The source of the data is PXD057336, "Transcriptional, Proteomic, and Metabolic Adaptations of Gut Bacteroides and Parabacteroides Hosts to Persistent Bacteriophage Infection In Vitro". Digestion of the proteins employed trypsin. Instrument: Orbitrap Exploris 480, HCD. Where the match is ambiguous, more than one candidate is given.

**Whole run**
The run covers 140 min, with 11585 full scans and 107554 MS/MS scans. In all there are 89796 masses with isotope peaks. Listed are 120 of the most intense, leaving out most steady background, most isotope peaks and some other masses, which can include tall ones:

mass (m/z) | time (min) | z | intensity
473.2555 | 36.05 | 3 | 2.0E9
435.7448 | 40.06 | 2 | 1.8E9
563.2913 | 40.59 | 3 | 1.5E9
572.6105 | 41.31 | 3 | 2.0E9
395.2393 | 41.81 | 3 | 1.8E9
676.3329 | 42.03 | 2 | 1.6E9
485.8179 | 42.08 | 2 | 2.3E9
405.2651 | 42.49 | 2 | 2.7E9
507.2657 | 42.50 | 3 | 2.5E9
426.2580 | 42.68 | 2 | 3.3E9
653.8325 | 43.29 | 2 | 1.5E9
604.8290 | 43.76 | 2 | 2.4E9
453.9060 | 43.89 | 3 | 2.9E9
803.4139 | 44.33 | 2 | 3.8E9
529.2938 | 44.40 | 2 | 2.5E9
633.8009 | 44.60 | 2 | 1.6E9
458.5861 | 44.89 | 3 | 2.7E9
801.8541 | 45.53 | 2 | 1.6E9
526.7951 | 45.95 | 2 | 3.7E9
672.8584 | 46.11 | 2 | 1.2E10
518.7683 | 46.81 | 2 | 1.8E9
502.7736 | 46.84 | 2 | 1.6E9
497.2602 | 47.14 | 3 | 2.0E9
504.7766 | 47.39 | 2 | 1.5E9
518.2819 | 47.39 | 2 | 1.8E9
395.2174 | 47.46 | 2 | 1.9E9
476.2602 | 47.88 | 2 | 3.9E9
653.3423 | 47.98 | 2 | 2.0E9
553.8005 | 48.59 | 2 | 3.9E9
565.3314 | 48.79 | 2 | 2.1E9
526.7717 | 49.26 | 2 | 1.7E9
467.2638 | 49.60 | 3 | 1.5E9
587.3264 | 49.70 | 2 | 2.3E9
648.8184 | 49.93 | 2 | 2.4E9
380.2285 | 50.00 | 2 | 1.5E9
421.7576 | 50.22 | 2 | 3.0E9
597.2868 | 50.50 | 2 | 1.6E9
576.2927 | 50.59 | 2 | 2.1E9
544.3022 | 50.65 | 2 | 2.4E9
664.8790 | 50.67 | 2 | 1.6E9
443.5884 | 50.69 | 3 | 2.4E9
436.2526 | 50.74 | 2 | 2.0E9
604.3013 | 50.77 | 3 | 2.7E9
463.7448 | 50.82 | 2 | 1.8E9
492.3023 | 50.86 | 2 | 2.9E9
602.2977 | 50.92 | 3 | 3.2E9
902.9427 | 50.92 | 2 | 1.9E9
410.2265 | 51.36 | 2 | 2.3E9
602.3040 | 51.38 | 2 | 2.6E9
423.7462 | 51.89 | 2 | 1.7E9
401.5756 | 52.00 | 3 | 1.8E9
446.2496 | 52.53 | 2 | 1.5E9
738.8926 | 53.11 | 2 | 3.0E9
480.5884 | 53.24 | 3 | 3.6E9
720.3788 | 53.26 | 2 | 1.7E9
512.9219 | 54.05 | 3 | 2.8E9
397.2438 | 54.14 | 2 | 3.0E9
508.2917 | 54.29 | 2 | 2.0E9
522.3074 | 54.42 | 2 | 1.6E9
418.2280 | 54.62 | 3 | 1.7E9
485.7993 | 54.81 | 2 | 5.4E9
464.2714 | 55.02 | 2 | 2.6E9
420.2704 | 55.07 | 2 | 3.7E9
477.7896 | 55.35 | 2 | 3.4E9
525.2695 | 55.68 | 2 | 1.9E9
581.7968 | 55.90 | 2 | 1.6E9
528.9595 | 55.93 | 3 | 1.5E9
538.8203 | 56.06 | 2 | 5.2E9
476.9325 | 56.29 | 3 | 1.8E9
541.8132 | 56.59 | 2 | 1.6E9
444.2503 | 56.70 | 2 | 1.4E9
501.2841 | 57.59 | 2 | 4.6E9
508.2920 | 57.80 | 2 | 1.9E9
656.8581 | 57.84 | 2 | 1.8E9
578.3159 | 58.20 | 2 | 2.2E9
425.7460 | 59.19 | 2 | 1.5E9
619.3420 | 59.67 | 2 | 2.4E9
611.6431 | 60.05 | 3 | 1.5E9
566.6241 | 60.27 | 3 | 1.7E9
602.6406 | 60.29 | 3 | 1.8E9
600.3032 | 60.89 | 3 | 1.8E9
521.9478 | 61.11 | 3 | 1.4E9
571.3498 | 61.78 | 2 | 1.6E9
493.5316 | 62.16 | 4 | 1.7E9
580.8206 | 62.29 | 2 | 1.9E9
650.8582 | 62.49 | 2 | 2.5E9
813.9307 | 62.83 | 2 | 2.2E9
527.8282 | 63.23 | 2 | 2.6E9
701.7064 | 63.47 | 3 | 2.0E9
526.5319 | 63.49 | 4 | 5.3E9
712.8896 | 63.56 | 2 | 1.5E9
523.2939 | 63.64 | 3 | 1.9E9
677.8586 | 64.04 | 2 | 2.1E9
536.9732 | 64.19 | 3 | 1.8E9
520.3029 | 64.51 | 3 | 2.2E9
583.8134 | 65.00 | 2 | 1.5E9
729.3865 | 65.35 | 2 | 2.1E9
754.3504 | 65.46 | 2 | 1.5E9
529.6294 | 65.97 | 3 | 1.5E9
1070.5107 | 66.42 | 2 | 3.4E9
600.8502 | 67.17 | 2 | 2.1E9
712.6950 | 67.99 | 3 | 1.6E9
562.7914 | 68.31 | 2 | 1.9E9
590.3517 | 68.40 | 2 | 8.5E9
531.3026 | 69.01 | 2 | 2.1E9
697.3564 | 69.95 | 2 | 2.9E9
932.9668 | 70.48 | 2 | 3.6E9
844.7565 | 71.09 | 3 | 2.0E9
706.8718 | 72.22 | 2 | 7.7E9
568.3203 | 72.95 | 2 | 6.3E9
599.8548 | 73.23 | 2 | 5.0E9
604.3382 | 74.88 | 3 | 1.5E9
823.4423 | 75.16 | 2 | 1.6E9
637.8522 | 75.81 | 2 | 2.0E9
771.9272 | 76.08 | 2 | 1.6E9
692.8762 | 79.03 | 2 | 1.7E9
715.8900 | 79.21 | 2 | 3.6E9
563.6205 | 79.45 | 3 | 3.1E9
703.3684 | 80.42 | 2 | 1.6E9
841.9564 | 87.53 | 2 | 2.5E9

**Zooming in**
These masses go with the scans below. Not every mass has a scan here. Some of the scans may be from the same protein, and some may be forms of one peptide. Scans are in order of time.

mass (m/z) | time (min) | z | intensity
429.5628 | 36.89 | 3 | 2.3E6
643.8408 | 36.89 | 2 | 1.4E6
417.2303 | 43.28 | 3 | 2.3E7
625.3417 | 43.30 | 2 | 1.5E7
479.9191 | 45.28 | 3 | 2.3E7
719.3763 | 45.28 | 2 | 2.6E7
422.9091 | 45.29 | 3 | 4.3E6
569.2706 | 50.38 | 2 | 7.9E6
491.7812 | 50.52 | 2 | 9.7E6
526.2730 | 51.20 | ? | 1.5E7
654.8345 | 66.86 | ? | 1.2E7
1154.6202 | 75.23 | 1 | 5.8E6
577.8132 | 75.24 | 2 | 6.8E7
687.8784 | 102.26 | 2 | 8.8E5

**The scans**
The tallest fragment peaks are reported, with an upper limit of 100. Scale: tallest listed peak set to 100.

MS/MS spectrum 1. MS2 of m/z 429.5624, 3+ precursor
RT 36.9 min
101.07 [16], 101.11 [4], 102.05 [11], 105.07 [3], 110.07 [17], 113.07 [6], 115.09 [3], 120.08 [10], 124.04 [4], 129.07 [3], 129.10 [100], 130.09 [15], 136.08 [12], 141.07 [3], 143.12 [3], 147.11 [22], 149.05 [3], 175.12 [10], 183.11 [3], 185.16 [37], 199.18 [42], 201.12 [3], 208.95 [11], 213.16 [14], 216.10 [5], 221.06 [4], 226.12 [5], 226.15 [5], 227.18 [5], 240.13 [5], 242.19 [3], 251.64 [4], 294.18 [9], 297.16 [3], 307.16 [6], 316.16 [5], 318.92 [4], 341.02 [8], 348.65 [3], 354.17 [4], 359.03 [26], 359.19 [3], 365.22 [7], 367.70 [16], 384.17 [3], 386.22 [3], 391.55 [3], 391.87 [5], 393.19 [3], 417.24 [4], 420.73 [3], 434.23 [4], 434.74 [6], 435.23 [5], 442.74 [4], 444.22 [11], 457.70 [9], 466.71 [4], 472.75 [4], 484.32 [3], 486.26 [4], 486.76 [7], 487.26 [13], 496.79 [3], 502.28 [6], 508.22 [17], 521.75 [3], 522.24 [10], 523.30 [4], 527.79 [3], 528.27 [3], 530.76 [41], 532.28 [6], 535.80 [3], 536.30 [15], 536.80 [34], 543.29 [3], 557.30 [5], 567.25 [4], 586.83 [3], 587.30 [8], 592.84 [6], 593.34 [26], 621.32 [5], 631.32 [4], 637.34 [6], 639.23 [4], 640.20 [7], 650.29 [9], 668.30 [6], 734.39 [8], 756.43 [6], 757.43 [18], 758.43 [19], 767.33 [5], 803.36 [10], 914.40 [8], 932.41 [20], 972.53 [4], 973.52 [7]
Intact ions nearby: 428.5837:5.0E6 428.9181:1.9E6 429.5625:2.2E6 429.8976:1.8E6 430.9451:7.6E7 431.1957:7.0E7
Matches: {"LIKEGDEHAFK": "99%"}
Source protein: RNA polymerase sigma-70 factor (DW712_20530, A0A414L2W9, Bacteroides intestinalis)
Fragment ions: 147.11 = y1; 294.18 = y2; 365.22 = y3; 183.11 = y3^2+; 502.28 = y4; 251.64 = y4^2+; 631.32 = y5; 316.16 = y5^2+; 803.36 = y7; 932.41 = y8; 466.71 = y8^2+; 530.76 = y9^2+; 354.17 = y9^3+; 587.30 = y10^2+; 391.87 = y10^3+; 227.18 = b2; 129.10 = y1-H2O; 130.09 = y1-NH3; 307.16 = y5-H2O^2+; 914.40 = y8-H2O; 457.70 = y8-H2O^2+; 521.75 = y9-H2O^2+; 522.24 = y9-NH3^2+; 199.18 = a2; 101.11 = immonium K; 102.05 = immonium E; 110.07 = immonium H; 120.08 = immonium F
Probably mixed in: AGHTEATIDM(ox)AR (3+), giving 129.07 = b2; 175.12 = y1; 393.19 = y3; 508.22 = y4; 567.25 = b6; 668.30 = b7

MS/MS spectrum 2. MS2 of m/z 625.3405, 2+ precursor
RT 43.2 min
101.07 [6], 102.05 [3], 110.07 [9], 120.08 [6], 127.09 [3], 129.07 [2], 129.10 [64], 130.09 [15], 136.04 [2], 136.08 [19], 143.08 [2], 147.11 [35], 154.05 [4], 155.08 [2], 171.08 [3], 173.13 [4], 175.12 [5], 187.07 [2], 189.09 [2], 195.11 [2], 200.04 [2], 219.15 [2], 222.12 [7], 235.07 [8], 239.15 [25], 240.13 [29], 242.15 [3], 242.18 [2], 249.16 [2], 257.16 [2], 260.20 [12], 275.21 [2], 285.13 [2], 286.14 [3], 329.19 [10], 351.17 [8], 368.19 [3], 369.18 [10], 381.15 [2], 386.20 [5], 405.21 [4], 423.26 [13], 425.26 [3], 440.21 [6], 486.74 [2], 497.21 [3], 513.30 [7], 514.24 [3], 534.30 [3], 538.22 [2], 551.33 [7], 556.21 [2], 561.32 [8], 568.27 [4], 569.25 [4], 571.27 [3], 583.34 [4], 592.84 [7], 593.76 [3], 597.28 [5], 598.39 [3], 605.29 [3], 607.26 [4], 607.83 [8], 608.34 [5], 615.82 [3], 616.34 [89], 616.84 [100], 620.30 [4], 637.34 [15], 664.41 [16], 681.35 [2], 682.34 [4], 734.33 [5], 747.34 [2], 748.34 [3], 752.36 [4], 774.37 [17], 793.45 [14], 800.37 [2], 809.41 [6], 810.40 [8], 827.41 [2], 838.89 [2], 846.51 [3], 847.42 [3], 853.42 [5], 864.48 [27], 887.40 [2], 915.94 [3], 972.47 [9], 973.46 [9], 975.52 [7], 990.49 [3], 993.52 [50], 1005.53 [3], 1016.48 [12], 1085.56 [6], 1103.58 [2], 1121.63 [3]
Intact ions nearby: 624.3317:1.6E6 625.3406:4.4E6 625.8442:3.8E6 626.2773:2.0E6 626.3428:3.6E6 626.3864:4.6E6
Matches: {"QKEAELQYIK": "99%"}
Source protein: Outer membrane efflux protein (HMPREF2531_00479, A0A139LTU7, Bacteroides intestinalis)
Fragment ions: 147.11 = y1; 260.20 = y2; 423.26 = y3; 551.33 = y4; 664.41 = y5; 793.45 = y6; 864.48 = y7; 993.52 = y8; 1121.63 = y9; 561.32 = y9^2+; 257.16 = b2; 386.20 = b3; 827.41 = b7; 990.49 = b8; 1103.58 = b9; 129.10 = y1-H2O; 130.09 = y1-NH3; 534.30 = y4-NH3; 975.52 = y8-H2O; 239.15 = b2-H2O; 240.13 = b2-NH3; 368.19 = b3-H2O; 369.18 = b3-NH3; 440.21 = b4-NH3; 568.27 = b5-H2O; 569.25 = b5-NH3; 285.13 = b5-NH3^2+; 681.35 = b6-H2O; 682.34 = b6-NH3; 809.41 = b7-H2O; 810.40 = b7-NH3; 405.21 = b7-H2O^2+; 972.47 = b8-H2O; 973.46 = b8-NH3; 486.74 = b8-H2O^2+; 1085.56 = b9-H2O; 101.07 = a1; 616.34 = parent-H2O^2+; 616.84 = parent-NH3^2+; 102.05 = immonium E; 136.08 = immonium Y

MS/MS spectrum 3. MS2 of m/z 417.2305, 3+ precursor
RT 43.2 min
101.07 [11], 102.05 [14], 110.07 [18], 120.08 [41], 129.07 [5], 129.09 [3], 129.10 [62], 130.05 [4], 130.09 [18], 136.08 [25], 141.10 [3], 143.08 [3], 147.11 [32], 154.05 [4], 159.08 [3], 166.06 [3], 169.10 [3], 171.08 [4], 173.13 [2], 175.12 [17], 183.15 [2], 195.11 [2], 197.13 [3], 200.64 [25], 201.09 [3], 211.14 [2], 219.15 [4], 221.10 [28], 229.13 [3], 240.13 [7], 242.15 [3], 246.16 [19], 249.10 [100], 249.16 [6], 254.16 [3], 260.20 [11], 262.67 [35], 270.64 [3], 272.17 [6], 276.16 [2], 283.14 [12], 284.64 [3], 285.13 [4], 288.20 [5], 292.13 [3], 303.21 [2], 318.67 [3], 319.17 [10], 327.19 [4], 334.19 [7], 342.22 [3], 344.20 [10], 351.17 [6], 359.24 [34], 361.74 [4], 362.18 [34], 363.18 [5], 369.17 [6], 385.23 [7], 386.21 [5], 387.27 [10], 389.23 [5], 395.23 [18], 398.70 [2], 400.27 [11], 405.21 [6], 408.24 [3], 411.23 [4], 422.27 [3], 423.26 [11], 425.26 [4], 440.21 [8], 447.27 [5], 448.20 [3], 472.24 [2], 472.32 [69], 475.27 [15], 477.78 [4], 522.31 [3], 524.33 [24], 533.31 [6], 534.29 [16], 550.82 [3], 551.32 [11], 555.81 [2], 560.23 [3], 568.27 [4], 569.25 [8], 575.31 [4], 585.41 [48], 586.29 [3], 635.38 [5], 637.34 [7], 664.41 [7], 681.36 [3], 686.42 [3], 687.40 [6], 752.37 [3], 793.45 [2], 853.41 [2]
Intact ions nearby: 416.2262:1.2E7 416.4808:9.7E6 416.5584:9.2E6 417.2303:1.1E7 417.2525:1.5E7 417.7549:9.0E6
Same neutral mass as scan 2, at another charge and at about the same time. Shared peaks include scan 2's y1, y2, y3, y4, y5 and y6.
Matches: {"QKEAELQYIK": "99%"}
Source protein: Outer membrane efflux protein (HMPREF2531_00479, A0A139LTU7, Bacteroides intestinalis)
Fragment ions: 147.11 = y1; 260.20 = y2; 423.26 = y3; 551.32 = y4; 276.16 = y4^2+; 664.41 = y5; 793.45 = y6; 586.29 = b5; 129.10 = y1-H2O; 130.09 = y1-NH3; 534.29 = y4-NH3; 240.13 = b2-NH3; 120.08 = b2-H2O^2+; 369.17 = b3-NH3; 440.21 = b4-NH3; 568.27 = b5-H2O; 569.25 = b5-NH3; 284.64 = b5-H2O^2+; 285.13 = b5-NH3^2+; 681.36 = b6-H2O; 405.21 = b7-H2O^2+; 101.07 = a1; 411.23 = parent-H2O^3+; 102.05 = immonium E; 136.08 = immonium Y

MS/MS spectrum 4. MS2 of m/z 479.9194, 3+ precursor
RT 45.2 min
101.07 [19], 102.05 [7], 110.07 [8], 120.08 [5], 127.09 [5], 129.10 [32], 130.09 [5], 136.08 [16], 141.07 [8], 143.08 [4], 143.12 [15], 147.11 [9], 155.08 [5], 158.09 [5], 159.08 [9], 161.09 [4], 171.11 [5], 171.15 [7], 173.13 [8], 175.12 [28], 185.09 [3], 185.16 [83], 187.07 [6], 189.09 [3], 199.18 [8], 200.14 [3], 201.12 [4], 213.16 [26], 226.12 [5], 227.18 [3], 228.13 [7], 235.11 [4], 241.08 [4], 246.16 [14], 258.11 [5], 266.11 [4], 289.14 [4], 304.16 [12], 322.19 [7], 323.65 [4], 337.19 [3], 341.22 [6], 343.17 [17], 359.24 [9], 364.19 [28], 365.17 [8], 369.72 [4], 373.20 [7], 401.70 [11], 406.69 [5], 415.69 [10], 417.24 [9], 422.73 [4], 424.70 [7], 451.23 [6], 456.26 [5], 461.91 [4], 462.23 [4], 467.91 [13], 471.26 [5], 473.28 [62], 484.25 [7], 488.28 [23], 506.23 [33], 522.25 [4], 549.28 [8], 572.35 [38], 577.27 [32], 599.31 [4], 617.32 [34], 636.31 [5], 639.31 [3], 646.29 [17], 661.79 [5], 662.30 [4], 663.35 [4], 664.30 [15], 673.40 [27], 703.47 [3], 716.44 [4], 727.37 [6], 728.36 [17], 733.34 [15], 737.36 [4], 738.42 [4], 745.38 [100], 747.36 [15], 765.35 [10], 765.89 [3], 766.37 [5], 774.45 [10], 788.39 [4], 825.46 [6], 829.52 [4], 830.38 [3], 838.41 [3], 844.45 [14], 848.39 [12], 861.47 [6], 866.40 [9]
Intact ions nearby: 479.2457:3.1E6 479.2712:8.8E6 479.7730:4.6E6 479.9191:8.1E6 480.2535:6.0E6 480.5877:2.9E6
Matches: {"RADYASTTVNIAR": "99%"}
Source protein: Outer membrane efflux protein (HMPREF2531_00479, A0A139LTU7, Bacteroides intestinalis)
Fragment ions: 175.12 = y1; 246.16 = y2; 359.24 = y3; 473.28 = y4; 572.35 = y5; 673.40 = y6; 774.45 = y7; 861.47 = y8; 343.17 = b3; 506.23 = b4; 577.27 = b5; 289.14 = b5^2+; 664.30 = b6; 765.35 = b7; 866.40 = b8; 158.09 = y1-NH3; 844.45 = y8-NH3; 422.73 = y8-NH3^2+; 646.29 = b6-H2O; 323.65 = b6-H2O^2+; 848.39 = b8-H2O; 424.70 = b8-H2O^2+; 549.28 = a5; 636.31 = a6; 737.36 = a7; 136.08 = immonium Y
Probably mixed in: LVQEALER (2+), giving 213.16 = b2; 304.16 = y2; 341.22 = b3; 417.24 = y3; 488.28 = y4; 617.32 = y5; 745.38 = y6

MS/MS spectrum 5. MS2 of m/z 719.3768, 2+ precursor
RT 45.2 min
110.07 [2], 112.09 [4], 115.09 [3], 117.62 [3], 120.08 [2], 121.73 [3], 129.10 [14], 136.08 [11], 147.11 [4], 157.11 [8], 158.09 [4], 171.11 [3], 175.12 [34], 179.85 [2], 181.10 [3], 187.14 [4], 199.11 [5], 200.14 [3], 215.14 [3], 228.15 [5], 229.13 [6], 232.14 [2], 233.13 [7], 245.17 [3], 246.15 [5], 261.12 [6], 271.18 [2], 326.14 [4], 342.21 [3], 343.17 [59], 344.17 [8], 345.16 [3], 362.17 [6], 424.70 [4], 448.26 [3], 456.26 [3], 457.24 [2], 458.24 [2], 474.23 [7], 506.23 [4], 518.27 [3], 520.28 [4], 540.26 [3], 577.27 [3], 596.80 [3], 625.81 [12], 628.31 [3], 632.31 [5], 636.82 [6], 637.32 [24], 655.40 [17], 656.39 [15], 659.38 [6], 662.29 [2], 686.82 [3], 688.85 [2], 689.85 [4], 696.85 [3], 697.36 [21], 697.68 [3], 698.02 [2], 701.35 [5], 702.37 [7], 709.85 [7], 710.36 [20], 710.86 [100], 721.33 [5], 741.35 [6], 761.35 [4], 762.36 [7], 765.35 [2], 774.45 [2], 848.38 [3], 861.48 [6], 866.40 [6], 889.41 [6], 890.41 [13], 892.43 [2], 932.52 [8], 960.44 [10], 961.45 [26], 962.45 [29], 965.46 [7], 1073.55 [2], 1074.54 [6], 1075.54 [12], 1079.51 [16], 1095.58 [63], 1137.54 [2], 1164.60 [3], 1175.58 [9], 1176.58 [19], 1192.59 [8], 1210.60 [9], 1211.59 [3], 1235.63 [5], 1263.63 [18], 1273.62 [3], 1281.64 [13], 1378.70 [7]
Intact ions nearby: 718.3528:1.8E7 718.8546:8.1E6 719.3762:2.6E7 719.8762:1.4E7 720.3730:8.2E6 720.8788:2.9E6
Same neutral mass as scan 4, at another charge and at about the same time. Recurring here: scan 4's b4, b5, b7, b8, y1, y2, y7 and y8.
Matches: {"RADYASTTVNIAR": "99%"}
Source protein: Outer membrane efflux protein (HMPREF2531_00479, A0A139LTU7, Bacteroides intestinalis)
Fragment ions: 175.12 = y1; 246.15 = y2; 774.45 = y7; 861.48 = y8; 932.52 = y9; 1095.58 = y10; 1210.60 = y11; 1281.64 = y12; 228.15 = b2; 343.17 = b3; 506.23 = b4; 577.27 = b5; 765.35 = b7; 866.40 = b8; 965.46 = b9; 1079.51 = b10; 540.26 = b10^2+; 1192.59 = b11; 596.80 = b11^2+; 1263.63 = b12; 632.31 = b12^2+; 157.11 = y1-H2O; 158.09 = y1-NH3; 229.13 = y2-NH3; 342.21 = y3-NH3; 456.26 = y4-NH3; 458.24 = y9-NH3^2+; 326.14 = b3-NH3; 848.38 = b8-H2O; 424.70 = b8-H2O^2+; 474.23 = b9-H2O^2+; 1175.58 = b11-NH3; 1164.60 = a11; 1235.63 = a12; 710.36 = parent-H2O^2+; 710.86 = parent-NH3^2+; 112.09 = immonium R-NH3; 136.08 = immonium Y
Probably mixed in: YPTIAQENGTQGR (2+), giving 232.14 = y2; 261.12 = b2; 362.17 = b3; 518.27 = y5; 761.35 = y7; 889.41 = y8; 960.44 = y9

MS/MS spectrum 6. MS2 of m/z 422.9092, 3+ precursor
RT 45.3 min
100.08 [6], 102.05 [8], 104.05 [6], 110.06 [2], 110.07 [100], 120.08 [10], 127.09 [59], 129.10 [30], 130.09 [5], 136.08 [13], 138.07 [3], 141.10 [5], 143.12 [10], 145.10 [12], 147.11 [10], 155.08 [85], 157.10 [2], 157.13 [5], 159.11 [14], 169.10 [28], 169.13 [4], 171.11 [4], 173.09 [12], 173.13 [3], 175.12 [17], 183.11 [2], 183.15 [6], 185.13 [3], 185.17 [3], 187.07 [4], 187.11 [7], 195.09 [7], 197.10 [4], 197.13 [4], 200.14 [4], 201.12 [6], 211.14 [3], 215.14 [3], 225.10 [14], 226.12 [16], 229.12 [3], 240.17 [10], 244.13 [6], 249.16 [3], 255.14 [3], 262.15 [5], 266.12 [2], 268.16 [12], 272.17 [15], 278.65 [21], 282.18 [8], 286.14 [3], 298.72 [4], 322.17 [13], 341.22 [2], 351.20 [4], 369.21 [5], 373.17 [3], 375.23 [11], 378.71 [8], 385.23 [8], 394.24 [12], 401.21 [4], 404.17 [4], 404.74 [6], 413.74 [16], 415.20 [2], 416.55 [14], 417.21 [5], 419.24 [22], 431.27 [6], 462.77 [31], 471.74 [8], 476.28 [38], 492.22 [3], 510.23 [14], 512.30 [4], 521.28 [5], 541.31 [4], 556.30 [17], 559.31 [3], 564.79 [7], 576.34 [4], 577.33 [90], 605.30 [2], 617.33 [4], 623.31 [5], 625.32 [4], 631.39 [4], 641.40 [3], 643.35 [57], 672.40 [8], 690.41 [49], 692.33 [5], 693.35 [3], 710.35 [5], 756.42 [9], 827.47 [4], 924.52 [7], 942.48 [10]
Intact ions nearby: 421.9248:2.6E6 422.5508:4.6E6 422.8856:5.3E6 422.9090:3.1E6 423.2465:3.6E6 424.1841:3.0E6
Matches: {"ATAVPAIPDKAGR": "99%"}
Source protein: DUF2961 domain-containing protein (DWX27_16335, A0AAQ0LL38, Bacteroides intestinalis)
Fragment ions: 175.12 = y1; 431.27 = y4; 643.35 = y6; 756.42 = y7; 378.71 = y7^2+; 827.47 = y8; 924.52 = y9; 462.77 = y9^2+; 512.30 = y10^2+; 173.09 = b2; 244.13 = b3; 155.08 = b2-H2O; 226.12 = b3-H2O; 145.10 = a2; 268.16 = AVP internal; 282.18 = PAI internal; 369.21 = TAVP internal
Probably mixed in: HSVGELSHFPR (3+), giving 225.10 = b2; 272.17 = y2; 419.24 = y3; 510.23 = b5; 556.30 = y4; 623.31 = b6; 710.35 = b7; 942.48 = y8

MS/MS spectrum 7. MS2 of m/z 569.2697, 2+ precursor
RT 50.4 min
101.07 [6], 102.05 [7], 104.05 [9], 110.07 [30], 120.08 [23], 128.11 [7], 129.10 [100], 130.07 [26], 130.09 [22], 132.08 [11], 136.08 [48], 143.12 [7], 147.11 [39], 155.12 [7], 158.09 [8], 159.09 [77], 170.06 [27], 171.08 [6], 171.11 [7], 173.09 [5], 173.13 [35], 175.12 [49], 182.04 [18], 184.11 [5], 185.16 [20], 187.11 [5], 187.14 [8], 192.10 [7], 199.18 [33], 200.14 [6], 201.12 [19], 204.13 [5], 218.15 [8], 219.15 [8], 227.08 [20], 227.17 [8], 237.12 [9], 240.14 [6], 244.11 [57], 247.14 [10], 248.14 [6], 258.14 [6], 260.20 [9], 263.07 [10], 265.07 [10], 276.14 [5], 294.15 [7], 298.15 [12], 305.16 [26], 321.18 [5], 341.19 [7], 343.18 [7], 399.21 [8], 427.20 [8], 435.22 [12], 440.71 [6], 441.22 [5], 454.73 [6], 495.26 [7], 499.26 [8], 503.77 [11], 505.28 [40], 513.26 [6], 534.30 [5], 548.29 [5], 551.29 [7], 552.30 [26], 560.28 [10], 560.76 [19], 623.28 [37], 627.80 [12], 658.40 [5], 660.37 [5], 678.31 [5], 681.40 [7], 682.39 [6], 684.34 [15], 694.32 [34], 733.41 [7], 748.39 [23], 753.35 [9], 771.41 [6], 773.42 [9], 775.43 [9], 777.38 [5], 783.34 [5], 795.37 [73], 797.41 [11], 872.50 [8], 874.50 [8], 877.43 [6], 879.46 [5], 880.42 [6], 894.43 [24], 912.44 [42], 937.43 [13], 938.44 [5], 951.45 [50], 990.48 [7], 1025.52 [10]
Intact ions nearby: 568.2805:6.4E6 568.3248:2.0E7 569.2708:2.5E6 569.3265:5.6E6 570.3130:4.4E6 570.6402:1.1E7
Matches: {"WGVTAGMNSSK": "99%"}
Source protein: Porin family protein (DWX27_02435, A0A3E4KNG1, Bacteroides intestinalis)
Fragment ions: 147.11 = y1; 321.18 = y3; 435.22 = y4; 623.28 = y6; 694.32 = y7; 795.37 = y8; 894.43 = y9; 951.45 = y10; 244.11 = b2; 343.18 = b3; 129.10 = y1-H2O; 130.09 = y1-NH3; 560.76 = parent-NH3^2+; 240.14 = GVT-H2O internal; 258.14 = GVT internal; 104.05 = immonium M; 159.09 = immonium W
Probably mixed in: IIDDVLEHGK (2+), giving 204.13 = y2; 227.17 = b2; 341.19 = y3; 797.41 = y7; 912.44 = y8; 1025.52 = y9

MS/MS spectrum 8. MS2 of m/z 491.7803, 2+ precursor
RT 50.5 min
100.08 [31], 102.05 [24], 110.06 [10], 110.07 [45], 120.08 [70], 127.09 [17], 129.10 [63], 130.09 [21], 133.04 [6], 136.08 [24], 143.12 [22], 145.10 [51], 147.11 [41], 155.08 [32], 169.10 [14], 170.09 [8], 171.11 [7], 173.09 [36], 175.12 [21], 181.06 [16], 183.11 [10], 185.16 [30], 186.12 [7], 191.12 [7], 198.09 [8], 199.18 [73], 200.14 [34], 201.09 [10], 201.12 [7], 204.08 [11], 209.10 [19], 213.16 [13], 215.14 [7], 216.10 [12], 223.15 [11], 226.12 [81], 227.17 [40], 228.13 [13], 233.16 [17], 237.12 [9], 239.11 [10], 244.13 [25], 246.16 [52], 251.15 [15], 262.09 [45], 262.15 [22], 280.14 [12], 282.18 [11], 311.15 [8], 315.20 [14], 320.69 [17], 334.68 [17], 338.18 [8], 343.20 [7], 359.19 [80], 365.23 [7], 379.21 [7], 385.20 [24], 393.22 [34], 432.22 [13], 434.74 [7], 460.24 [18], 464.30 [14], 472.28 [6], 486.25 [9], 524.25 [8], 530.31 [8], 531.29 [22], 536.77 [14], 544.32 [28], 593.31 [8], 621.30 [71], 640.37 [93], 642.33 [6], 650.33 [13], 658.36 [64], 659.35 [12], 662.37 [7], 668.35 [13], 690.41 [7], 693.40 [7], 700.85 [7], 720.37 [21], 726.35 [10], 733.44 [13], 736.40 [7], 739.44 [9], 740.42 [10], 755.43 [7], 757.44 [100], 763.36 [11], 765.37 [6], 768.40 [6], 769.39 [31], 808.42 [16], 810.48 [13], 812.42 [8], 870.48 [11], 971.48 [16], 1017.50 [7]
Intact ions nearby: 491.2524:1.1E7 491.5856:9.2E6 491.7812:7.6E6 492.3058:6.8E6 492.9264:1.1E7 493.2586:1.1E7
Against scan 6, this peptide measures about 284.16 Da lighter. Recurring here: that scan's b2 and b3. Moved by the same mass, divided by the ion's charge: scan 6's y4 to 147.11 (y1 here), y6 to 359.19 (y3 here), y9 to 640.37 (y6 here), y9^2+ to 320.69 (y6^2+ here).
Matches: {"ATAVPAIPDK": "99%"}
Source protein: DUF2961 domain-containing protein (DWX27_16335, A0AAQ0LL38, Bacteroides intestinalis)
Fragment ions: 147.11 = y1; 359.19 = y3; 472.28 = y4; 640.37 = y6; 320.69 = y6^2+; 810.48 = y8; 173.09 = b2; 244.13 = b3; 343.20 = b4; 129.10 = y1-H2O; 130.09 = y1-NH3; 155.08 = b2-H2O; 226.12 = b3-H2O; 145.10 = a2; 315.20 = a4; 282.18 = PAI internal

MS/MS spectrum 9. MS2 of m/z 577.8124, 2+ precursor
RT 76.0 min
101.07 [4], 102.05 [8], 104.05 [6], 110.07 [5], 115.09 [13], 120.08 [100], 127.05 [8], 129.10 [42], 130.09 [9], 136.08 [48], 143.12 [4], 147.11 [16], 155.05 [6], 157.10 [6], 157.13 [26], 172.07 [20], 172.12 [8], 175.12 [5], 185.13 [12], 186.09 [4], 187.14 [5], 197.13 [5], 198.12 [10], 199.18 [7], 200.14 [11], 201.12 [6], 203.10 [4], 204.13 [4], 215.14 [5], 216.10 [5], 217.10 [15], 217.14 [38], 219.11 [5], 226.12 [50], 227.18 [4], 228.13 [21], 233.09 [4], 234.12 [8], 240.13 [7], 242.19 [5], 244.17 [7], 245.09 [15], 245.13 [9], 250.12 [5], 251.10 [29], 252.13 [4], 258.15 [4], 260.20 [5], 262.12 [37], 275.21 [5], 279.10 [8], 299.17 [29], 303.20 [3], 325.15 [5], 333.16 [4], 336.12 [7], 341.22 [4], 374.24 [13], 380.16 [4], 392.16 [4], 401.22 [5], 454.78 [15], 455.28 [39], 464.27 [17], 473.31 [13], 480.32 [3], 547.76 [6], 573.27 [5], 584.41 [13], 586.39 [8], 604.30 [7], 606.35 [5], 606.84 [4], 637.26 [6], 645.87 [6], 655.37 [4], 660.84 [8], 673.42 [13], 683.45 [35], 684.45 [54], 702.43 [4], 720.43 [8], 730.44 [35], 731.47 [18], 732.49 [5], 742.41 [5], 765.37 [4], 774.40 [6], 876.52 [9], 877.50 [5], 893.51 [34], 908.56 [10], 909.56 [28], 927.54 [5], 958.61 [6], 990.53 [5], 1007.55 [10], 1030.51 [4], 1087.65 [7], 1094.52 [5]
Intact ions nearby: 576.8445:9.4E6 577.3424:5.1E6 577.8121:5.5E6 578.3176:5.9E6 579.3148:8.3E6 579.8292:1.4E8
Matches: {"FNYGSLVNLK": "99%"}
Source protein: Porin family protein (DWX27_02435, A0A3E4KNG1, Bacteroides intestinalis)
Fragment ions: 147.11 = y1; 260.20 = y2; 374.24 = y3; 473.31 = y4; 586.39 = y5; 673.42 = y6; 730.44 = y7; 893.51 = y8; 1007.55 = y9; 262.12 = b2; 129.10 = y1-H2O; 130.09 = y1-NH3; 242.19 = y2-H2O; 990.53 = y9-NH3; 245.09 = b2-NH3; 234.12 = a2; 240.13 = GSL-H2O internal; 258.15 = GSL internal; 120.08 = immonium F; 136.08 = immonium Y

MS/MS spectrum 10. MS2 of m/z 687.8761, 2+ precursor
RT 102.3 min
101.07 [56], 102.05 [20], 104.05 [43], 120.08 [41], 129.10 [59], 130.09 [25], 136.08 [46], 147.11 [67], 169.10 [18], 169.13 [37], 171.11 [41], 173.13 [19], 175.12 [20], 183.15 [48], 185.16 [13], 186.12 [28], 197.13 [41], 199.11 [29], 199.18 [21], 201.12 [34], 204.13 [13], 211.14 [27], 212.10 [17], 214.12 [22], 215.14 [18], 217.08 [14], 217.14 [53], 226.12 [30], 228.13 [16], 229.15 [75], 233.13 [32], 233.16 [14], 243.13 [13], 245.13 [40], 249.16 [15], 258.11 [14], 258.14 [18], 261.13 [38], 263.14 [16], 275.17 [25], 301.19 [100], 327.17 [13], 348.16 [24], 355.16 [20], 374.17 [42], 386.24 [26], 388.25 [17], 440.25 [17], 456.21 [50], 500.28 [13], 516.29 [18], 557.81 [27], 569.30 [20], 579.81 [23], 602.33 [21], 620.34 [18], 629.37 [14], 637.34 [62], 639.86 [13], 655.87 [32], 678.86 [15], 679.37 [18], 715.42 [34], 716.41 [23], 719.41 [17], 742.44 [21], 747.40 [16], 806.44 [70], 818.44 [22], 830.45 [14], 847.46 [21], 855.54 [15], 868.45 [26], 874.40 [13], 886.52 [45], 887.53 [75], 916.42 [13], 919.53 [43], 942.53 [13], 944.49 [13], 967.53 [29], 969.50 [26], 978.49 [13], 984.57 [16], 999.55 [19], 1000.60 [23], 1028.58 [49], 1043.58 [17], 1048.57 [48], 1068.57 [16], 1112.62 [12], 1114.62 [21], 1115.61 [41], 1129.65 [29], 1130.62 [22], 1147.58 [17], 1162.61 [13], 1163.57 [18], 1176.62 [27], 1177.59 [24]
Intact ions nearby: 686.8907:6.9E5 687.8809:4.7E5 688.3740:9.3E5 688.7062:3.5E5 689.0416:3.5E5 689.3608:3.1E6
Matches: {"LSMTNILGMIPGK": "99%"}
Source protein: Aminopeptidase S (BILFYP9_01519, A0A6N2TEV5, Bacteroides intestinalis)
Fragment ions: 147.11 = y1; 204.13 = y2; 301.19 = y3; 602.33 = y6; 715.42 = y7; 201.12 = b2; 830.45 = b8; 129.10 = y1-H2O; 130.09 = y1-NH3; 186.12 = y2-H2O; 173.13 = a2; 104.05 = immonium M
Probably mixed in: M(ox)ISPLAFVDPAAK (2+), giving 261.13 = b2; 348.16 = b3; 386.24 = y4; 747.40 = y7; 818.44 = y8; 1028.58 = y10; 1115.61 = y11

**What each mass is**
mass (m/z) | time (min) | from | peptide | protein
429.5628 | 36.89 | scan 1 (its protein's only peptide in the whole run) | LIKEGDEHAFK | RNA polymerase sigma-70 factor (A0A414L2W9) (rests on one peptide)
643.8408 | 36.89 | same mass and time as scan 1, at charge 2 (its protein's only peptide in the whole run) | LIKEGDEHAFK | RNA polymerase sigma-70 factor (A0A414L2W9) (rests on one peptide)
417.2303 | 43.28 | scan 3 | QKEAELQYIK | Outer membrane efflux protein (A0A139LTU7)
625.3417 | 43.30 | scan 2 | QKEAELQYIK | Outer membrane efflux protein (A0A139LTU7)
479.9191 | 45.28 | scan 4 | RADYASTTVNIAR | Outer membrane efflux protein (A0A139LTU7)
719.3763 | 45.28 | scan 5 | RADYASTTVNIAR | Outer membrane efflux protein (A0A139LTU7)
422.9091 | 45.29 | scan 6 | ATAVPAIPDKAGR | DUF2961 domain-containing protein (A0AAQ0LL38)
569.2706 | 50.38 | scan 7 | WGVTAGMNSSK | Porin family protein (A0A3E4KNG1)
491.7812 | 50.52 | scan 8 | ATAVPAIPDK | DUF2961 domain-containing protein (A0AAQ0LL38)
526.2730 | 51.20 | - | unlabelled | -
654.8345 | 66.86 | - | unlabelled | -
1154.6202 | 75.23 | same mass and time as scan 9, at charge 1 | FNYGSLVNLK | Porin family protein (A0A3E4KNG1)
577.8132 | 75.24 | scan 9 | FNYGSLVNLK | Porin family protein (A0A3E4KNG1)
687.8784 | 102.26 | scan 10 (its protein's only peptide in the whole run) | LSMTNILGMIPGK | Aminopeptidase S (A0A6N2TEV5) (rests on one peptide)

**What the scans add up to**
- Scans 2, 3, 4 and 5: 2 peptides of Outer membrane efflux protein (HMPREF2531_00479, A0A139LTU7, Bacteroides intestinalis). These scans cover residues 190-199 and 248-260 of its 423 residues.
- Scans 6 and 8: 2 peptides of DUF2961 domain-containing protein (DWX27_16335, A0AAQ0LL38, Bacteroides intestinalis). These scans cover residues 349-361 of its 393 residues.
- Scans 7 and 9: 2 peptides of Porin family protein (DWX27_02435, A0A3E4KNG1, Bacteroides intestinalis). These scans cover residues 26-36 and 80-89 of its 219 residues.